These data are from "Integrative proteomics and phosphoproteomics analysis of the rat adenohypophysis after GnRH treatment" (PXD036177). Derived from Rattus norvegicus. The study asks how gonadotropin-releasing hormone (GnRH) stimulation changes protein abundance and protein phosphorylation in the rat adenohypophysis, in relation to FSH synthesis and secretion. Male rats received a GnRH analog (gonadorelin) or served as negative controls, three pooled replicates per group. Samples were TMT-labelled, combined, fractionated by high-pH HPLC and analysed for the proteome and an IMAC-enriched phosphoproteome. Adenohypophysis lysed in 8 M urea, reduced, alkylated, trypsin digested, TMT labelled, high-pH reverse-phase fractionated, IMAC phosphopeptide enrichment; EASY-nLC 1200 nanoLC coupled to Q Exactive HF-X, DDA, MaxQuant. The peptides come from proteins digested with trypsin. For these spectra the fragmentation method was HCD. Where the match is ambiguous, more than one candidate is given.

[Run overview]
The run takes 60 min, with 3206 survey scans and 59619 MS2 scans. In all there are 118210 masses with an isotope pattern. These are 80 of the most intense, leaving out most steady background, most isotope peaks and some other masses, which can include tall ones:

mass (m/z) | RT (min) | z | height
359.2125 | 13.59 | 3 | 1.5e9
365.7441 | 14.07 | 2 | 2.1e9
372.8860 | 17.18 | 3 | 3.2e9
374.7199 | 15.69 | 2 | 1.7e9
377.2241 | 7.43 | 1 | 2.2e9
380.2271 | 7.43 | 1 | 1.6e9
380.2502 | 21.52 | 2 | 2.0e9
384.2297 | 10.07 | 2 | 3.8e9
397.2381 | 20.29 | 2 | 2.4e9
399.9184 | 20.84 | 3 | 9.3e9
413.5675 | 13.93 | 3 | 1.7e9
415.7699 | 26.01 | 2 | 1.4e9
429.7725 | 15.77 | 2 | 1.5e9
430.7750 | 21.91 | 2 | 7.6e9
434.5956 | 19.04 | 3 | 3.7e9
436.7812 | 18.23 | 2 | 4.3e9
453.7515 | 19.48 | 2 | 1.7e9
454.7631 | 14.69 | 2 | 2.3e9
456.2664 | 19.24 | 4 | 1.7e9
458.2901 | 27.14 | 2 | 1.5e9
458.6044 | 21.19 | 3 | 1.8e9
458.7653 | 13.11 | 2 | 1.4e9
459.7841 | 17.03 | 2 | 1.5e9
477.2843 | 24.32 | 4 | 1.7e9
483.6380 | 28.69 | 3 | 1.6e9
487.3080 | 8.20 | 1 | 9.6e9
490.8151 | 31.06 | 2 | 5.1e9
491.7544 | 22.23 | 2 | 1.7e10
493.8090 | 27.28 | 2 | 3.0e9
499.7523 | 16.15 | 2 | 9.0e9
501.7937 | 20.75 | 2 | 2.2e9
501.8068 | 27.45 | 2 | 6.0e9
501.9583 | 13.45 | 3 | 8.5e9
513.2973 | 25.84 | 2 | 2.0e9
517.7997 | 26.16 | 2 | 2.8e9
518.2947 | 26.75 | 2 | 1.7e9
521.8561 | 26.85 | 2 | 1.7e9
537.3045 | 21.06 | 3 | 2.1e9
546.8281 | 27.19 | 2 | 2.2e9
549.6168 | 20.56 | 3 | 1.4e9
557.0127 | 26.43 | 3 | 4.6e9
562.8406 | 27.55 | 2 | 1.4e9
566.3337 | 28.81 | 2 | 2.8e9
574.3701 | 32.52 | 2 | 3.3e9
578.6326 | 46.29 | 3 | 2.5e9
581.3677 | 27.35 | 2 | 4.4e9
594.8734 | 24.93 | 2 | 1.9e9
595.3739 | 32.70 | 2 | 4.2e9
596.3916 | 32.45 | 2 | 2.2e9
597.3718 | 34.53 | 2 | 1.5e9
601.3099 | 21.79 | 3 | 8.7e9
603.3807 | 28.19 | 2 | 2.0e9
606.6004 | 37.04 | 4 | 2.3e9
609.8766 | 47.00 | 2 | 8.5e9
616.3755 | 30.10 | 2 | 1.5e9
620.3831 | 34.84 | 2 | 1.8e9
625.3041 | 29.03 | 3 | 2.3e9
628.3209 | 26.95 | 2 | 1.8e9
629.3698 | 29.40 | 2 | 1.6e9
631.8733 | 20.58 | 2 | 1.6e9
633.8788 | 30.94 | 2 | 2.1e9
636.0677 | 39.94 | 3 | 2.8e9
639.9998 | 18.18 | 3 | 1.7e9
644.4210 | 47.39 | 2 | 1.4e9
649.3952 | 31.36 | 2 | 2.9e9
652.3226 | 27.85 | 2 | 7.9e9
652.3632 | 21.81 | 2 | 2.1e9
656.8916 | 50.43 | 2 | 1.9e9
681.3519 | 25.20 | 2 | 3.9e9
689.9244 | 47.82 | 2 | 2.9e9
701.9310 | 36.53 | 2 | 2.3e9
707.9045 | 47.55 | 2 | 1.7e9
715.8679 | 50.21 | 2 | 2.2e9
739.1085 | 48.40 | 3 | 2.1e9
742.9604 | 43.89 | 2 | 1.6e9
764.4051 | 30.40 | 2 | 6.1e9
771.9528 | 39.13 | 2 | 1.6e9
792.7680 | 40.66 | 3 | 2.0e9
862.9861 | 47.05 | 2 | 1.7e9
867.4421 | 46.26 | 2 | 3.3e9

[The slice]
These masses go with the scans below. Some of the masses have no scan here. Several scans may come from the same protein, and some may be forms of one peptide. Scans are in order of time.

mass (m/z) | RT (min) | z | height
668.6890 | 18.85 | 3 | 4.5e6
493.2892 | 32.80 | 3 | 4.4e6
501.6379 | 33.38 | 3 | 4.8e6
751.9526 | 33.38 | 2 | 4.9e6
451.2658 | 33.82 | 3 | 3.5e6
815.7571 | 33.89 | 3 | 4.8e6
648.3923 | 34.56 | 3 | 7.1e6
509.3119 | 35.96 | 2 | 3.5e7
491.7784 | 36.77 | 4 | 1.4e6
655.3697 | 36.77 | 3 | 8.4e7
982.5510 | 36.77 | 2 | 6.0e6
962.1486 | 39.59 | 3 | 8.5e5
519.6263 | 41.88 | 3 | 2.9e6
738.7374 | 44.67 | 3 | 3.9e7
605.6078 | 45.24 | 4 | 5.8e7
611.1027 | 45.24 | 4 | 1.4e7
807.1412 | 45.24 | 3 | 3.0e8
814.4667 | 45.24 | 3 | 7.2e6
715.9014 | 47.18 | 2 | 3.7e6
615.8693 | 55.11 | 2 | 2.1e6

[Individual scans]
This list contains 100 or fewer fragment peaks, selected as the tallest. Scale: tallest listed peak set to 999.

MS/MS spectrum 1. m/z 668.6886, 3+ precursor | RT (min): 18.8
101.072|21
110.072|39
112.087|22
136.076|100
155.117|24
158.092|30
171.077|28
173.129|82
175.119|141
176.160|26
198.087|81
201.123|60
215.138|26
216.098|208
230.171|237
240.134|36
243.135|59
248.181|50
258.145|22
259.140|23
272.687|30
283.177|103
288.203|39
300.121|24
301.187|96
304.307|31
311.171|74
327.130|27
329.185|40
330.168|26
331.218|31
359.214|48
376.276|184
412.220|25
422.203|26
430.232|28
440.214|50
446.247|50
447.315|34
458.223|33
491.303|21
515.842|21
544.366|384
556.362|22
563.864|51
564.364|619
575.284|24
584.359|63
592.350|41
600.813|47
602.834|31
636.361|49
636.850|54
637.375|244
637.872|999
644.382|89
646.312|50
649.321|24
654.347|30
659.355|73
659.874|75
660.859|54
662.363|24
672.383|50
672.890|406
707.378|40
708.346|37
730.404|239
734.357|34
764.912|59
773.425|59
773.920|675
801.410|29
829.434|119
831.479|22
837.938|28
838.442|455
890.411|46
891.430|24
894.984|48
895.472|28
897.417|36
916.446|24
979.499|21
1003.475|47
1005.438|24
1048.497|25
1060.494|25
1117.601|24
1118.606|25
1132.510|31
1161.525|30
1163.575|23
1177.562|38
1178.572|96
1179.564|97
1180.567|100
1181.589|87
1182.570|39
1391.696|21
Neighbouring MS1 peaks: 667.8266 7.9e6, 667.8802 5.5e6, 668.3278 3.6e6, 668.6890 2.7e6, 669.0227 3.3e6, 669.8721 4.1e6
Annotated peaks:
y1 +K(+229.16) 376.28
y2 +A 447.32
y3 +P 544.37
y3^2+ 272.69
y5^2+ +K(+229.16)E 515.84
y6^2+ +P 564.36
y7^2+ +C(+57.02) 644.38
y8^2+ +G 672.89
y9^2+ +D 730.40
y10^2+ +S 773.92
y11^2+ +E 838.44
y12^2+ +L 894.98
b3 +AGS 216.10
b4 +L 329.19
b5 +E 458.22
y10-H2O^2+ 764.91
y11-H2O^2+ 829.43
b3-H2O 198.09
b4-H2O 311.17
b5-H2O 440.21
a2 101.07
a4 301.19
a5 430.23
SL-CO internal 173.13
SL internal 201.12
LE-CO internal 215.14
GSL-H2O internal 240.13
LE internal 243.14
GSL internal 258.15
SLE internal 330.17
PK(+229.16)E internal 584.36
cleaved tag 230.17
Best match: AGSLESDGC(+57.02)PK(+229.16)EPAK(+229.16) (0.99)

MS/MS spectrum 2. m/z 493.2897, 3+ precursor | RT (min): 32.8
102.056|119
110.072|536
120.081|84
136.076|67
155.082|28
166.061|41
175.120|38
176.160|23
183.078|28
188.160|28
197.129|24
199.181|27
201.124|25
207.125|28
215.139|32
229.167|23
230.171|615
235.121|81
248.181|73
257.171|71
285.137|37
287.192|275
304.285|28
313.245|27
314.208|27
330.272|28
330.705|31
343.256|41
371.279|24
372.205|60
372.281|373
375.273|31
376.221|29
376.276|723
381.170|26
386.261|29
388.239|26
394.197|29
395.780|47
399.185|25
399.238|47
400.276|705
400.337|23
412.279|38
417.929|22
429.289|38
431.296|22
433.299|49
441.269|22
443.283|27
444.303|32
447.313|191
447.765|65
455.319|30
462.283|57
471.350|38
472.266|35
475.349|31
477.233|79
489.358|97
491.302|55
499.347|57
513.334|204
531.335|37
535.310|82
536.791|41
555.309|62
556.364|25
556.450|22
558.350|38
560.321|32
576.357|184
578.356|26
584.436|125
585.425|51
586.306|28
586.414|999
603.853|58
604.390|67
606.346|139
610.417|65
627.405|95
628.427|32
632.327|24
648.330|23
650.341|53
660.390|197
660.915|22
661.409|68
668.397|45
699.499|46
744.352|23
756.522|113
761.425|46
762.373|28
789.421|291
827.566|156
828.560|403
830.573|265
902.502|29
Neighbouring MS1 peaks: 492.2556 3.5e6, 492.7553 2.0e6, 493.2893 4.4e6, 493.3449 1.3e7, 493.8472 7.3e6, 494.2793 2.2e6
Annotated peaks:
y1 +K(+229.16) 376.28
y2 +A 447.31
y3 +E 576.36
b1 +(+229.16)-L 343.26
b2 +T 444.30
b3 +S 531.34
b5 +EE 789.42
b6 +I 902.50
y3-H2O 558.35
a5 761.43
imm E 102.06
cleaved tag 230.17
Best match: (+229.16)-LTSEEIEAK(+229.16) (0.99)

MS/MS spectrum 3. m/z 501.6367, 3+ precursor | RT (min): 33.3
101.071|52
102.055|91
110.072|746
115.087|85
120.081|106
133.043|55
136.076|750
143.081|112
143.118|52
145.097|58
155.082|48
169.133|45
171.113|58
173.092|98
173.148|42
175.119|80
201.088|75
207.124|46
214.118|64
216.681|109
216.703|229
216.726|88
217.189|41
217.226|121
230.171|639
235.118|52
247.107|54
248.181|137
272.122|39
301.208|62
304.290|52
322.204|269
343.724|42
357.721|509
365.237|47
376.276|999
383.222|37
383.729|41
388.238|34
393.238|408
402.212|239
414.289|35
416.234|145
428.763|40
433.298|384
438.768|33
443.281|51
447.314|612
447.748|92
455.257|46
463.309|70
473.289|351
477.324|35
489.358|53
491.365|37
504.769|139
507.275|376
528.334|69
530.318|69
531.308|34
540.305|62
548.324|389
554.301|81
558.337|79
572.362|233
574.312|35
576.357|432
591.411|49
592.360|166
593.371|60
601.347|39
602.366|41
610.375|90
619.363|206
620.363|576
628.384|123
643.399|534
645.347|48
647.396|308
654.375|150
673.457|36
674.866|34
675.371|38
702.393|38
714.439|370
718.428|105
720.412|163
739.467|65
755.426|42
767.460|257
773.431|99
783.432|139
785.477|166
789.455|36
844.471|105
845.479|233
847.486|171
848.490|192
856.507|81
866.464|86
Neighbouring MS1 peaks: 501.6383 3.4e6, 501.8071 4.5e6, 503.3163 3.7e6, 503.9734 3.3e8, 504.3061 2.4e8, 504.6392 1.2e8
Annotated peaks:
y1 +K(+229.16) 376.28
y2 +A 447.31
y3 +E 576.36
y4 +A 647.40
y5 +A 718.43
y6 +A 789.46
b3 +(+229.16)-GSV 473.29
b4 +V 572.36
b5 +A 643.40
b6 +A 714.44
b7 +A 785.48
b8 +A 856.51
y3-H2O 558.34
b7-H2O 767.46
AAA internal 214.12
AAE internal 272.12
imm E 102.06
cleaved tag 230.17
Best match: (+229.16)-GSVVAAAAAEAK(+229.16) (0.99)

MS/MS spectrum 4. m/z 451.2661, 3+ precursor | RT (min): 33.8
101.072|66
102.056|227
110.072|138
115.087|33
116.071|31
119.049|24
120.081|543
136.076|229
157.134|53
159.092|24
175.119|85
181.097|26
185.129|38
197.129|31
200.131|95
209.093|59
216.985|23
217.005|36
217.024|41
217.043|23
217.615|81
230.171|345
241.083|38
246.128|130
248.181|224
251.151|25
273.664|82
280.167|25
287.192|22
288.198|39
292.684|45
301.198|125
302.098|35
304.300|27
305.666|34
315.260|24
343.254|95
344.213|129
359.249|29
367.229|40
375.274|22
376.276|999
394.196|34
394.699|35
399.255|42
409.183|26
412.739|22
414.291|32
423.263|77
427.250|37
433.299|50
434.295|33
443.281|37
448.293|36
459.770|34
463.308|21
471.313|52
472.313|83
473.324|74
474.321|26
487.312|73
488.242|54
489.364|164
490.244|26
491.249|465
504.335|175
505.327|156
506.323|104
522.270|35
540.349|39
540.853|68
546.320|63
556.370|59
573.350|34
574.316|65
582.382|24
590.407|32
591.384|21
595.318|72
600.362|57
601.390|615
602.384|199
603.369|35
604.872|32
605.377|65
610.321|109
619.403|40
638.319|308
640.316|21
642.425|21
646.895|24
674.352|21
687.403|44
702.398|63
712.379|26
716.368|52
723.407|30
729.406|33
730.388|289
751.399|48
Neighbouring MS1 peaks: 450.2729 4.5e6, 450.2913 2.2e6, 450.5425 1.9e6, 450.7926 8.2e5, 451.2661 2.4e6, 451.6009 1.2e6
Annotated peaks:
y1 +K(+229.16) 376.28
y2 +Q 504.34
y3 +P 601.39
y3^2+ 301.20
b1 +(+229.16)-N 344.21
b2 +M(+15.99) 491.25
b3 +F 638.32
b4 +L 751.40
y1-NH3 359.25
y2-NH3 487.31
y3-NH3^2+ 292.68
b2-CH4SO 427.25
b3-CH4SO 574.32
b4-CH4SO 687.40
a3 610.32
a4 723.41
imm Q 101.07
imm F 120.08
cleaved tag 230.17
Best match: (+229.16)-NM(+15.99)FLPQK(+229.16) (0.99)

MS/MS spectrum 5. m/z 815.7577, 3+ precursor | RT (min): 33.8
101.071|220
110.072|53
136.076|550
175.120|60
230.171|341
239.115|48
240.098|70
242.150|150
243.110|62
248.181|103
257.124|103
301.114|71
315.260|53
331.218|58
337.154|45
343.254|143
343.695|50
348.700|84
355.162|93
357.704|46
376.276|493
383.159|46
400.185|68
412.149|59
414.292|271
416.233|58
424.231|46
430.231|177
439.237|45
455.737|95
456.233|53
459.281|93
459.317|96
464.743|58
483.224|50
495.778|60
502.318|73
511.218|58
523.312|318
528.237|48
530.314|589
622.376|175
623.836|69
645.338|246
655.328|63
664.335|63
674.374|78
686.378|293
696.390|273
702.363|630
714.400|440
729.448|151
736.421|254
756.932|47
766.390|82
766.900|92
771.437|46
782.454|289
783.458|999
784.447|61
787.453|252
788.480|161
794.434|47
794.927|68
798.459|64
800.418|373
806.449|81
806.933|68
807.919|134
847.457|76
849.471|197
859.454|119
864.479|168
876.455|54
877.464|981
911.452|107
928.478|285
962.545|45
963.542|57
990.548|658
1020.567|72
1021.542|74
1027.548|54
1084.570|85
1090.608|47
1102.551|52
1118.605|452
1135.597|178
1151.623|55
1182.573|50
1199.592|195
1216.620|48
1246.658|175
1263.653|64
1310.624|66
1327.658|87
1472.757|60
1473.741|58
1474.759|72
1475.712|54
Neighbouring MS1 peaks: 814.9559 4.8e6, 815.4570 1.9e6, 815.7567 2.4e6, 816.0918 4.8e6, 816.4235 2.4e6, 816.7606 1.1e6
Annotated peaks:
y1 +K(+229.16) 376.28
y2 +M(+15.99) 523.31
y3 +Y 686.38
y3^2+ 343.70
y4 +N 800.42
y5 +Q 928.48
y5^2+ 464.74
y6 +V 1027.55
y7 +G 1084.57
y8 +N(+0.98) 1199.59
y9 +Q 1327.66
y9^2+ 664.34
b1 +(+229.16)-T 331.22
b2 +Q 459.28
b3 +A 530.31
b5 +PS 714.40
b6 +Y 877.46
b7 +L 990.55
b8 +Q 1118.61
b9 +Q 1246.66
y2-CH4SO 459.32
y3-CH4SO 622.38
y4-CH4SO 736.42
y5-CH4SO 864.48
y5-NH3 911.45
y5-NH3^2+ 456.23
y6-CH4SO 963.54
y7-CH4SO 1020.57
y8-CH4SO 1135.60
y8-NH3 1182.57
y9-CH4SO 1263.65
y9-NH3 1310.62
b5-H2O 696.39
b6-H2O 859.45
a3 502.32
a6 849.47
a8 1090.61
LQ internal 242.15
QN internal 243.11
QQ internal 257.12
QN(+0.98)G internal 301.11
QN(+0.98)GV internal 400.19
imm Q 101.07
imm Y 136.08
cleaved tag 230.17
Best match: (+229.16)-TQAPSYLQQN(+0.98)GVQNYM(+15.99)K(+229.16) (0.98)

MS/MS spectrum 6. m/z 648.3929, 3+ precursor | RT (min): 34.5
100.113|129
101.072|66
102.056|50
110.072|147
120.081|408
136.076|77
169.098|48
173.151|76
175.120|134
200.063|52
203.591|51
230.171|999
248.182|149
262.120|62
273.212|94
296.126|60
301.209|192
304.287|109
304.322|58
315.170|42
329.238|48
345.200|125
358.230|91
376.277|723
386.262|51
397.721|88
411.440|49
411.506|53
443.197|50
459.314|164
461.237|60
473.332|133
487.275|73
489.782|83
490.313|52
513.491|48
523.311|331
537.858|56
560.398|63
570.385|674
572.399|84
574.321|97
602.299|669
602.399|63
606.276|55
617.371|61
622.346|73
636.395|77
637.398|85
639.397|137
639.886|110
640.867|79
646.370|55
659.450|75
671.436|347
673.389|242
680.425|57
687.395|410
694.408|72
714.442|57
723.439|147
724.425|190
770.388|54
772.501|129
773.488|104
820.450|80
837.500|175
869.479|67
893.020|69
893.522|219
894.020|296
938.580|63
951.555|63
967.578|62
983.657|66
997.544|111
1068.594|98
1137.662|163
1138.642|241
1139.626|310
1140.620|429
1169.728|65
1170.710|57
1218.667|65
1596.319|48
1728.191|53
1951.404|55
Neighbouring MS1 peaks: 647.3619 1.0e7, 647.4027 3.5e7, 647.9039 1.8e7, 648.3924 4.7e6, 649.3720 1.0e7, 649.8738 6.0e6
Annotated peaks:
y1 +K(+229.16) 376.28
y2 +P 473.33
y3 +P 570.39
y5^2+ +FK(+229.16) 537.86
y8^2+ +PAV 671.44
b1 +(+229.16)-A 301.21
b2 +G 358.23
b3 +E 487.28
b4 +D 602.30
b6 +PA 770.39
b9^2+ +VFK(+229.16) 687.40
a1 273.21
imm E 102.06
imm F 120.08
cleaved tag 230.17
Best match: (+229.16)-AGEDPAVFK(+229.16)PPK(+229.16) (0.99)

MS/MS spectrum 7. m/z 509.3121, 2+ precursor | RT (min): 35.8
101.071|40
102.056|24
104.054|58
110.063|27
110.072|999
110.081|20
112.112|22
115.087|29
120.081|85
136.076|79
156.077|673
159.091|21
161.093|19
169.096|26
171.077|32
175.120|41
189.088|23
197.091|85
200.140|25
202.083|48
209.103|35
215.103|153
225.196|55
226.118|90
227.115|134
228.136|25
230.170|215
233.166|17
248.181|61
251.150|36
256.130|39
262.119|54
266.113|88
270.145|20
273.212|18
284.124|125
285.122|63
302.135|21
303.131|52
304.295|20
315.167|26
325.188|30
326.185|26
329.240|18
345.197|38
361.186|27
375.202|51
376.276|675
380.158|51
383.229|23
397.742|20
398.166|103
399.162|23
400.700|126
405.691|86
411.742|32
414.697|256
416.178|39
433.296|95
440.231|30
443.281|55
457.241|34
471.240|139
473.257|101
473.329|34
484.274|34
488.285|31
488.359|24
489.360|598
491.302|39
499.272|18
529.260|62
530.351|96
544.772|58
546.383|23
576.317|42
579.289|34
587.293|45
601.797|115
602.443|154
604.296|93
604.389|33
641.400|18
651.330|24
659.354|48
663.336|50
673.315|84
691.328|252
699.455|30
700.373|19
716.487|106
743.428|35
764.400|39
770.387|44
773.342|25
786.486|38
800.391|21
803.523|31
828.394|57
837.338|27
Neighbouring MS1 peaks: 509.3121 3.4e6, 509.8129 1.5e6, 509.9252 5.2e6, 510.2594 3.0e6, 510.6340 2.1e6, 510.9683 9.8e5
Annotated peaks:
y1 +K(+229.16) 376.28
y2 +L 489.36
y3 +L 602.44
y4 +N 716.49
y5 +S 803.52
b2 +(+42.01)-AT 215.10
b3 +S 302.14
b4 +N 416.18
b5 +L 529.26
y4-NH3 699.46
y5-NH3 786.49
b2-H2O 197.09
b3-H2O 284.12
b4-H2O 398.17
TSN-H2O internal 285.12
TSN internal 303.13
SNL internal 315.17
cleaved tag 230.17
Best match: (+42.01)-ATSNLLK(+229.16) (0.99)

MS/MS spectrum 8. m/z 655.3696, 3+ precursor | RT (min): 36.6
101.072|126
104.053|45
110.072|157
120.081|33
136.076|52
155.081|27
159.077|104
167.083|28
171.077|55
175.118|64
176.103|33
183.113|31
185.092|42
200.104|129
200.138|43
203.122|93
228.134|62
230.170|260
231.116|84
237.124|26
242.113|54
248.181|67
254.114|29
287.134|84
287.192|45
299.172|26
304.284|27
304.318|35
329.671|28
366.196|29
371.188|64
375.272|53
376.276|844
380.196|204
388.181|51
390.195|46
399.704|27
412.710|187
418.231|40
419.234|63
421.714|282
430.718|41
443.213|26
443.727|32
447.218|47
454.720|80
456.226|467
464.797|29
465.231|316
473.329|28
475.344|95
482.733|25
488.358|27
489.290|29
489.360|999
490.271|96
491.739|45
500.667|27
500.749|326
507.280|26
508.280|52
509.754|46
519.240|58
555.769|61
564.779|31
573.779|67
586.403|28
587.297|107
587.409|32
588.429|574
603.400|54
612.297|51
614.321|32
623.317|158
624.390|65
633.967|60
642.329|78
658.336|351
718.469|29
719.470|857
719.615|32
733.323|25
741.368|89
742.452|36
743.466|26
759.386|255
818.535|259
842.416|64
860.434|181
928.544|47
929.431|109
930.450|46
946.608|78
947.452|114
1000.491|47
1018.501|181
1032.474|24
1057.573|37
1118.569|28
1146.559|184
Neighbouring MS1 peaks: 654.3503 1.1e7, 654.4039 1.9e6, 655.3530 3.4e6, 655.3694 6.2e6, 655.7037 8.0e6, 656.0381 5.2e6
Annotated peaks:
y1 +K(+229.16) 376.28
y2 +I 489.36
y3 +V 588.43
y4 +M 719.47
y5 +V 818.54
b1 +(+229.16)-G 287.19
b5 587.30
b6 +A 658.34
b7 +T 759.39
b8 +T 860.43
b10 +SA 1018.50
b11 +Q 1146.56
b7-H2O 741.37
b8-H2O 842.42
b10-H2O 1000.49
a11 1118.57
SA internal 159.08
AQ internal 200.10
QV-CO internal 200.14
VM-CO internal 203.12
QV internal 228.13
VM internal 231.12
SAQ internal 287.13
AQV internal 299.17
TSAQ internal 388.18
imm Q 101.07
imm M 104.05
cleaved tag 230.17
Best match: (+229.16)-GEGGGATTSAQVMVIK(+229.16) (0.99)

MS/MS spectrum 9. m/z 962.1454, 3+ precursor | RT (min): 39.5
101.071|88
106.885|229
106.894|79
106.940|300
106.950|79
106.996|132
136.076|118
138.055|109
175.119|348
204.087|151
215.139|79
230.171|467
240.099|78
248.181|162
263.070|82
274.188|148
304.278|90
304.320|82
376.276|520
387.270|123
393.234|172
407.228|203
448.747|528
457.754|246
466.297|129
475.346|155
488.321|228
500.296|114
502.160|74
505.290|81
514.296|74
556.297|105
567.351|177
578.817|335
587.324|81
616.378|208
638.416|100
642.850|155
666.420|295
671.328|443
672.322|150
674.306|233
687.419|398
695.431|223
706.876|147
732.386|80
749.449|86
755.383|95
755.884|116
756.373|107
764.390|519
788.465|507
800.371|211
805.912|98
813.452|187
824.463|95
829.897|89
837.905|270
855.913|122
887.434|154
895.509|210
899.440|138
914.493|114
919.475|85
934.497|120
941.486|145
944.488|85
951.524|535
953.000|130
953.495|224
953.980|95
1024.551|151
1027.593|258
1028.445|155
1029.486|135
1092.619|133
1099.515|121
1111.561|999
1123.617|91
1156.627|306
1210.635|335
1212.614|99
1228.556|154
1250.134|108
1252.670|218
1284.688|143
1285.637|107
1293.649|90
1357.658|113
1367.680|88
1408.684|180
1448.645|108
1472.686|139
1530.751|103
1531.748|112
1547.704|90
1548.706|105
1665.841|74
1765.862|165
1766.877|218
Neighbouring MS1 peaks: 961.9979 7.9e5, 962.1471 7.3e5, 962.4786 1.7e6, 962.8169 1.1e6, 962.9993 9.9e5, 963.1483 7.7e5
Annotated peaks:
y1 +R 175.12
y2 +V 274.19
y3 +L 387.27
y4 +T 488.32
y5 +Q 616.38
y6 +A 687.42
y7 +T 788.47
y8 +Y 951.52
y9 +C(+57.02) 1111.56
y10 +V 1210.64
y11 +M(+15.99) 1357.66
y12 +D 1472.69
b2 +(+229.16)-VH 466.30
b3 +T 567.35
b4 +V 666.42
b5 +M(+15.99) 813.45
b5^2+ 407.23
b6 +T 914.49
b6^2+ 457.75
b7 +L 1027.59
b7^2+ 514.30
b8 +E 1156.63
b8^2+ 578.82
b9 +Q 1284.69
b9^2+ 642.85
b10^2+ +Q 706.88
b11^2+ +D 764.39
b12^2+ +M(+15.99) 837.91
b13^2+ +V 887.43
b16^2+ +C(+57.02)YT 1099.52
y8-NH3 934.50
y12-CH4SO 1408.68
y14-H2O^2+ 855.91
b5-CH4SO 749.45
b6-H2O^2+ 448.75
b7-H2O^2+ 505.29
b11-H2O^2+ 755.38
b11-NH3^2+ 755.88
a4 638.42
TL internal 215.14
DM(+15.99) internal 263.07
imm Q 101.07
imm Y 136.08
cleaved tag 230.17
Best match: (+229.16)-VHTVM(+15.99)TLEQQDM(+15.99)VC(+57.02)YTAQTLVR (0.99)
Probably co-isolated: (+229.16)-YYDEVEAEGYVK(+229.16)/2 at m/z 962.00, with y1 376.28, y2 475.35, b2 556.30, b3 671.33, y4 695.43, b4 800.37, y6 895.51, b5 899.44, y7 1024.55, y8 1123.62, b8 1228.56, y9 1252.67, b10 1448.65, y11 1530.75

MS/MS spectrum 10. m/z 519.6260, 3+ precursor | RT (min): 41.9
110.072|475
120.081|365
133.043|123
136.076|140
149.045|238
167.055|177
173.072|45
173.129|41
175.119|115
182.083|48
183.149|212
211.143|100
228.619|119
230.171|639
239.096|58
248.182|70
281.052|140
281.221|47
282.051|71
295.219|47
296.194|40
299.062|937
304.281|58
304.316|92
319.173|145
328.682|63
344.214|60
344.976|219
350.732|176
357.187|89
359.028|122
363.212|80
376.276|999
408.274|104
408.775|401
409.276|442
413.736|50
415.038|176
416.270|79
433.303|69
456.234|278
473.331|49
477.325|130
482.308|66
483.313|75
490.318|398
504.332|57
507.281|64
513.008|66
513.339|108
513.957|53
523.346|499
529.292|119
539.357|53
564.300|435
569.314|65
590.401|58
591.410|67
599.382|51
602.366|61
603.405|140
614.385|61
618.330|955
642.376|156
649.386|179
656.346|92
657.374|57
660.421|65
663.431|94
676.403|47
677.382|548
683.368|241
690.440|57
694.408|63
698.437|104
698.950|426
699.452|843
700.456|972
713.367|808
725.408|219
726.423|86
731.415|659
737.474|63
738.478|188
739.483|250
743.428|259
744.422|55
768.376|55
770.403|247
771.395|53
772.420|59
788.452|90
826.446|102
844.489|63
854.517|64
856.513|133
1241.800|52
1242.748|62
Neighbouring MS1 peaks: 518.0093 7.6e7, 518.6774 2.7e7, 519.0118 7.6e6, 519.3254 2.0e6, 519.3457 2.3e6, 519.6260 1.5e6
Annotated peaks:
y1 +R 175.12
y3 +SG 319.17
y4 +H 456.23
y4^2+ 228.62
y5 +L 569.31
y6 +S 656.35
y6^2+ 328.68
y7 +G 713.37
y7^2+ 357.19
y8 +I 826.45
y8^2+ 413.74
b2 +(+229.16)-SV 416.27
b4 +SD 618.33
b5 +L 731.42
b6 +I 844.49
prec-NH3^3+ 513.96
imm H 110.07
cleaved tag 230.17
Best match: (+229.16)-SVSDLIGSLHSGR (0.99)
Probably co-isolated: (+229.16)-QGNLTLPLNK(+229.16)/3 at m/z 519.32, with y1 376.28, y2 490.32, b3 529.29, y3 603.41, b4 642.38, y4 700.46, b5 743.43, b6 856.51

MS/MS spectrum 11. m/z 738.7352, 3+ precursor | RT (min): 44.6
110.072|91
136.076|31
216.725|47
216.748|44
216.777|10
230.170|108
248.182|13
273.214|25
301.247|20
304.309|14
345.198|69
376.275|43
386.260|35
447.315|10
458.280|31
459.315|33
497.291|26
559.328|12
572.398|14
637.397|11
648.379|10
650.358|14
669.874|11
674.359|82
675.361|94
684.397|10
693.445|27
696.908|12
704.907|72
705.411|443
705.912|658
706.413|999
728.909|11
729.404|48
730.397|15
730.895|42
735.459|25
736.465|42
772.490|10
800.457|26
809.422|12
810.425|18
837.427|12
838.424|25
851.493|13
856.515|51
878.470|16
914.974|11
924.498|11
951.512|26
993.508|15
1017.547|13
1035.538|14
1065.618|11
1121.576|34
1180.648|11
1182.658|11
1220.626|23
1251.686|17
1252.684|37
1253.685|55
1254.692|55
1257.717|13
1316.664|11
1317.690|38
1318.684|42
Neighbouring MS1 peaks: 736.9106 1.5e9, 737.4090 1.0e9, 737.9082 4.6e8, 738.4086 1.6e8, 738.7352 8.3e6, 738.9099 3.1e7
Annotated peaks:
y5 650.36
y7 +VE 878.47
y8 +D 993.51
y9 +Q 1121.58
y10 +V 1220.63
b2 +(+229.16)-GV 386.26
b5 +PPL 693.45
b6 +Y 856.52
b7^2+ +H 497.29
b10-H2O 1317.69
b10-NH3 1318.68
b13-NH3^2+ 809.42
imm H 110.07
imm Y 136.08
cleaved tag 230.17
Best match: (+229.16)-GVPPLYHVQDVEAQIYR selected as M+1 (0.70); alternatively another sequence or form (0.30)

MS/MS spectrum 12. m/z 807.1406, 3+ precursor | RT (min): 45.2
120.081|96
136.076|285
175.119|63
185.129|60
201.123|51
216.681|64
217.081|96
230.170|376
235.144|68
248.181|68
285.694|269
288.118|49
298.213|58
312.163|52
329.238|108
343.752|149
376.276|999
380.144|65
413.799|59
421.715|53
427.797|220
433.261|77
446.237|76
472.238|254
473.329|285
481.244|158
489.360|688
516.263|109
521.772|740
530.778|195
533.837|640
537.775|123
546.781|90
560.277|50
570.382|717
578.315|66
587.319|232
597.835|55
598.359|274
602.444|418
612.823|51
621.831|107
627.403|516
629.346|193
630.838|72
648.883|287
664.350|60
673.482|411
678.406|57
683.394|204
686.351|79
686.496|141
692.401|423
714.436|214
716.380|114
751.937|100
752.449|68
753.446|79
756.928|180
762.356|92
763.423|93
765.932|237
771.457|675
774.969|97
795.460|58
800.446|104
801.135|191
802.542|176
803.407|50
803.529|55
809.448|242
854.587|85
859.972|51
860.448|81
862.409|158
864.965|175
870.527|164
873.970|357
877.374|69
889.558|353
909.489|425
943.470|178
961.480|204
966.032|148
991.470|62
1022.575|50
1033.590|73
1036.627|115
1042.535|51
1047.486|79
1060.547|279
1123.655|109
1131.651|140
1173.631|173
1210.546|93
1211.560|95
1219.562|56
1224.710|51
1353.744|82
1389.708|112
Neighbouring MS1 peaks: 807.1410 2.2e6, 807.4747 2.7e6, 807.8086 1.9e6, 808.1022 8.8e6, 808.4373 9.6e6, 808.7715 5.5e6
Annotated peaks:
y1 +K(+229.16) 376.28
y2 +L 489.36
y3 +L 602.44
y4 +A 673.48
y6 +SE 889.56
y7 +F 1036.63
y8 +S 1123.66
y9 +T 1224.71
y10 +E 1353.74
b1 +(+229.16)-V 329.24
b2 +K(+229.16) 686.50
b2^2+ 343.75
b4 +PA 854.59
b4^2+ 427.80
b6^2+ +PD 533.84
b7^2+ +E 598.36
b8^2+ +T 648.88
b9^2+ +S 692.40
b10^2+ +F 765.93
b11^2+ +S 809.45
b12^2+ +E 873.97
b13^2+ +A 909.49
b14^2+ +L 966.03
b15^2+ +L 1022.58
b9-H2O^2+ 683.39
b10-H2O^2+ 756.93
b11-H2O^2+ 800.45
b12-H2O^2+ 864.97
prec-H2O^3+ 801.14
AL internal 185.13
SE internal 217.08
SEA internal 288.12
ALL internal 298.21
imm F 120.08
cleaved tag 230.17
Best match: (+229.16)-VK(+229.16)PAPDETSFSEALLK(+229.16) (0.99)

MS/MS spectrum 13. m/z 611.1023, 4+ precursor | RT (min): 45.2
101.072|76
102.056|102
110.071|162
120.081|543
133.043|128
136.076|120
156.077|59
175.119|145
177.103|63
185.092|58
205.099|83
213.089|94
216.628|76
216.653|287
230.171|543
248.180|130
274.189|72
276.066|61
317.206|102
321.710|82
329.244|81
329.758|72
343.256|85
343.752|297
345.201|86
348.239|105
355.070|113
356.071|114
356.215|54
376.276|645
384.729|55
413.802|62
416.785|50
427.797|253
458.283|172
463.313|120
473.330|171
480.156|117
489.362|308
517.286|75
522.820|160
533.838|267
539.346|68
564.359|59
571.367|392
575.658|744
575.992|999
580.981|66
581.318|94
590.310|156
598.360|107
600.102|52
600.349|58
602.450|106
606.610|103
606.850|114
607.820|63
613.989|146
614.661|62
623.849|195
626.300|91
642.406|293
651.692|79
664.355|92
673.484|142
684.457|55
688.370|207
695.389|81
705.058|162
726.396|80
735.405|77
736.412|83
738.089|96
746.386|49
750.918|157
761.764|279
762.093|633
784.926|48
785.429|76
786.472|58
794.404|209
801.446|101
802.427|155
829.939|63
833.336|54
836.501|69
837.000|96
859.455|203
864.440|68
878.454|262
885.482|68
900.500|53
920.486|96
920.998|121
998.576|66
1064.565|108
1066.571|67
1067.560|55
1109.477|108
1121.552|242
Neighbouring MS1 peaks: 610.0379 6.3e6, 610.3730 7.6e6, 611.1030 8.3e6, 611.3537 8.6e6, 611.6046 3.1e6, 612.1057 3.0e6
Relative to scan 12, this peptide measures about 21.98 Da heavier. Recurring here: scan 12's b2^2+, b4^2+, b6^2+, b7^2+, y1, y2, y3 and y4. Shifted by that mass, divided by the ion's charge: that scan's b13^2+ to 920.49.
Annotated peaks:
y1 +K(+229.16) 376.28
y2 +L 489.36
y3 +L 602.45
y4 +A 673.48
y9^2+ 623.85
y10^2+ +E 688.37
y12^2+ +PD 794.40
y13^2+ +A 829.94
y14^2+ +P 878.45
y15^3+ +K(+229.16) 705.06
b1 +(+229.16)-V 329.24
b2^2+ +K(+229.16) 343.75
b4^2+ +PA 427.80
b6^2+ +PD 533.84
b7^2+ +E 598.36
b13^2+ 920.49
prec-NH3^4+ 606.85
imm E 102.06
imm F 120.08
cleaved tag 230.17
Best match: (+229.16)-VK(+229.16)PAPDETSFSEALLK(+229.16), carrying a sodium ion in place of a proton (+21.982 Da) at an undetermined site (0.90)

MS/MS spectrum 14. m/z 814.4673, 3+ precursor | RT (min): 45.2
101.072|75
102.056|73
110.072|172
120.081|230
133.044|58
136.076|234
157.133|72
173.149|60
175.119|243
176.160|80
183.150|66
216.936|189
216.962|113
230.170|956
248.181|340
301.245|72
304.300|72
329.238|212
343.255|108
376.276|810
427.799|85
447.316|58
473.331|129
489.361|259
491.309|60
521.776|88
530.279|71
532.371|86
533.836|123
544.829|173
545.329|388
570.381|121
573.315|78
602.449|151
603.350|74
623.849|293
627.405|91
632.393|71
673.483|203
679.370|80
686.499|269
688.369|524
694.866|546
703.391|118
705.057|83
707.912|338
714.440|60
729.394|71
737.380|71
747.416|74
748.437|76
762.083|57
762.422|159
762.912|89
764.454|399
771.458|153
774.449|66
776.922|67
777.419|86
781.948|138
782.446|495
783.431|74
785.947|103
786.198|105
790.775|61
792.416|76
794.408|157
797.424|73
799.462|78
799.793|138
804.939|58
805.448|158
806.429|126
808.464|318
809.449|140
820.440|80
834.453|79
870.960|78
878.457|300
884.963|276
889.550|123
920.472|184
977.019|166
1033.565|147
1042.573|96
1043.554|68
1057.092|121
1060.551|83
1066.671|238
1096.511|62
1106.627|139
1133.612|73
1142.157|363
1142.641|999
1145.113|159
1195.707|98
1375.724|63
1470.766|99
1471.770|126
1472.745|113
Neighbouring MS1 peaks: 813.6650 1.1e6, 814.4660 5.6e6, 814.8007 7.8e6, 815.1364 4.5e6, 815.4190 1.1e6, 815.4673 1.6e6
Annotated peaks: nothing assigned
Best match: not identified

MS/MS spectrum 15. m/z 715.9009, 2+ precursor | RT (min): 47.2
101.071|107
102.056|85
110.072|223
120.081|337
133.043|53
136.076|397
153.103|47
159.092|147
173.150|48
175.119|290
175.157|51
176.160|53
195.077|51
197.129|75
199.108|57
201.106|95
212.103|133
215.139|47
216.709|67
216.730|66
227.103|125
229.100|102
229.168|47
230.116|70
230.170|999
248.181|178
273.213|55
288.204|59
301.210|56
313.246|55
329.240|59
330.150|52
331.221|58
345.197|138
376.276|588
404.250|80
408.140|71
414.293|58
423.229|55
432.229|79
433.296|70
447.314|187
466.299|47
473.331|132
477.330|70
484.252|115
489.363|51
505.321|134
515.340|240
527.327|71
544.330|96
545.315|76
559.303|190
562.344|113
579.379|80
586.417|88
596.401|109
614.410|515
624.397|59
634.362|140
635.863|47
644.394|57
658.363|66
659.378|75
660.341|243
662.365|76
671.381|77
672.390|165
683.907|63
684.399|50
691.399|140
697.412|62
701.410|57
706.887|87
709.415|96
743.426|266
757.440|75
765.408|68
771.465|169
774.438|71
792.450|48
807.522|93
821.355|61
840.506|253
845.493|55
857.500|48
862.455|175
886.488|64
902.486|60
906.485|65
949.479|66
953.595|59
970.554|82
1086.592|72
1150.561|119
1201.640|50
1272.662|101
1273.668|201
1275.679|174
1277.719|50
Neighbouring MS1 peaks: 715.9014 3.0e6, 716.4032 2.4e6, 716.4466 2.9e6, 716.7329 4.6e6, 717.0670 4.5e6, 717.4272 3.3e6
Annotated peaks:
y1 +K(+229.16) 376.28
y2 +T 477.33
y3 +F 624.40
y4 +F 771.47
y5 +D 886.49
y7 +SL 1086.59
b1 +(+229.16)-D 345.20
b2 +S 432.23
b3 +L 545.32
b4 +D 660.34
prec-H2O^2+ 706.89
imm F 120.08
cleaved tag 230.17
Best match: (+229.16)-DSLDFFTK(+229.16) (0.99)

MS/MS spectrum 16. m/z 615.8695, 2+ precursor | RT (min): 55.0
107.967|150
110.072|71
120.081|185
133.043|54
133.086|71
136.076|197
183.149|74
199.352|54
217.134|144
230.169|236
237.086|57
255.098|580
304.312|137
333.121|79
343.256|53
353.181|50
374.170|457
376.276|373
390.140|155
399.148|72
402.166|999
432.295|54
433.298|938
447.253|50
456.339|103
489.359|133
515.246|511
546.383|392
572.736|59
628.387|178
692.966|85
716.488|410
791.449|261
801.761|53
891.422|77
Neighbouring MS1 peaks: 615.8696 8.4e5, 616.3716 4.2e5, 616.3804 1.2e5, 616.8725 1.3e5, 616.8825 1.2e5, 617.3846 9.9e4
Annotated peaks: nothing assigned
Best match: unidentified

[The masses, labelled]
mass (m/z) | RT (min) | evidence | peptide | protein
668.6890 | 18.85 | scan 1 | AGSLESDGC(+57.02)PK(+229.16)EPAK(+229.16) | Mecp2
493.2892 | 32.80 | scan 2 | (+229.16)-LTSEEIEAK(+229.16) | Cul5
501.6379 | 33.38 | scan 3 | (+229.16)-GSVVAAAAAEAK(+229.16) | Mecp2
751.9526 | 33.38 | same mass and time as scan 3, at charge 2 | (+229.16)-GSVVAAAAAEAK(+229.16) | Mecp2
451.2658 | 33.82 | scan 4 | (+229.16)-NM(+15.99)FLPQK(+229.16) | Cul5
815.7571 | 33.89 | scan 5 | (+229.16)-TQAPSYLQQN(+0.98)GVQNYM(+15.99)K(+229.16) | Cul5
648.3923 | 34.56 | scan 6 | (+229.16)-AGEDPAVFK(+229.16)PPK(+229.16) | P33monox
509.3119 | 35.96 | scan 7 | (+42.01)-ATSNLLK(+229.16) | Cul5
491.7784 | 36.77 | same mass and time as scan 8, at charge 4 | (+229.16)-GEGGGATTSAQVMVIK(+229.16) | Mecp2
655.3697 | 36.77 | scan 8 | (+229.16)-GEGGGATTSAQVMVIK(+229.16) | Mecp2
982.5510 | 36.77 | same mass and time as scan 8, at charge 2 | (+229.16)-GEGGGATTSAQVMVIK(+229.16) | Mecp2
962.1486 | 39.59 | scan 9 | (+229.16)-VHTVM(+15.99)TLEQQDM(+15.99)VC(+57.02)YTAQTLVR | Ilf2
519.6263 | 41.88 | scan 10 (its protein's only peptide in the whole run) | (+229.16)-SVSDLIGSLHSGR | Ercc4 (rests on one peptide)
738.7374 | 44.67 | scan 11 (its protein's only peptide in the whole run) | (+229.16)-GVPPLYHVQDVEAQIYR selected as M+1 (uncertain) | Mtx3, if the peptide is right (rests on one peptide)
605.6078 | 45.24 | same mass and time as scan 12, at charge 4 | (+229.16)-VK(+229.16)PAPDETSFSEALLK(+229.16) | Ilf2
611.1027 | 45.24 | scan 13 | (+229.16)-VK(+229.16)PAPDETSFSEALLK(+229.16), carrying a sodium ion in place of a proton (+21.982 Da) at an undetermined site | Ilf2
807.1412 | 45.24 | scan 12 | (+229.16)-VK(+229.16)PAPDETSFSEALLK(+229.16) | Ilf2
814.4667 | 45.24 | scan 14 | unassigned | -
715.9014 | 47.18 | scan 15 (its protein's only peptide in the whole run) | (+229.16)-DSLDFFTK(+229.16) | Gnl3 (rests on one peptide)
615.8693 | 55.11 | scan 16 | unassigned | -

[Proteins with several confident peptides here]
- Scans 1, 3 and 8: 3 peptides of Methyl-CpG-binding protein 2 (Mecp2, Q00566). These scans cover residues 234-249, 273-284 and 419-433 of its 492 residues.
- Scans 2, 4, 5 and 7: 4 peptides of Cullin-5 (Cul5, Q9JJ31). These scans cover residues 2-8, 216-232, 425-433 and 744-750 of its 780 residues.
- Scans 9, 12 and 13: 2 peptides of Interleukin enhancer-binding factor 2 (Ilf2, A0A0G2K368). These scans cover residues 44-59 and 298-319 of its 390 residues.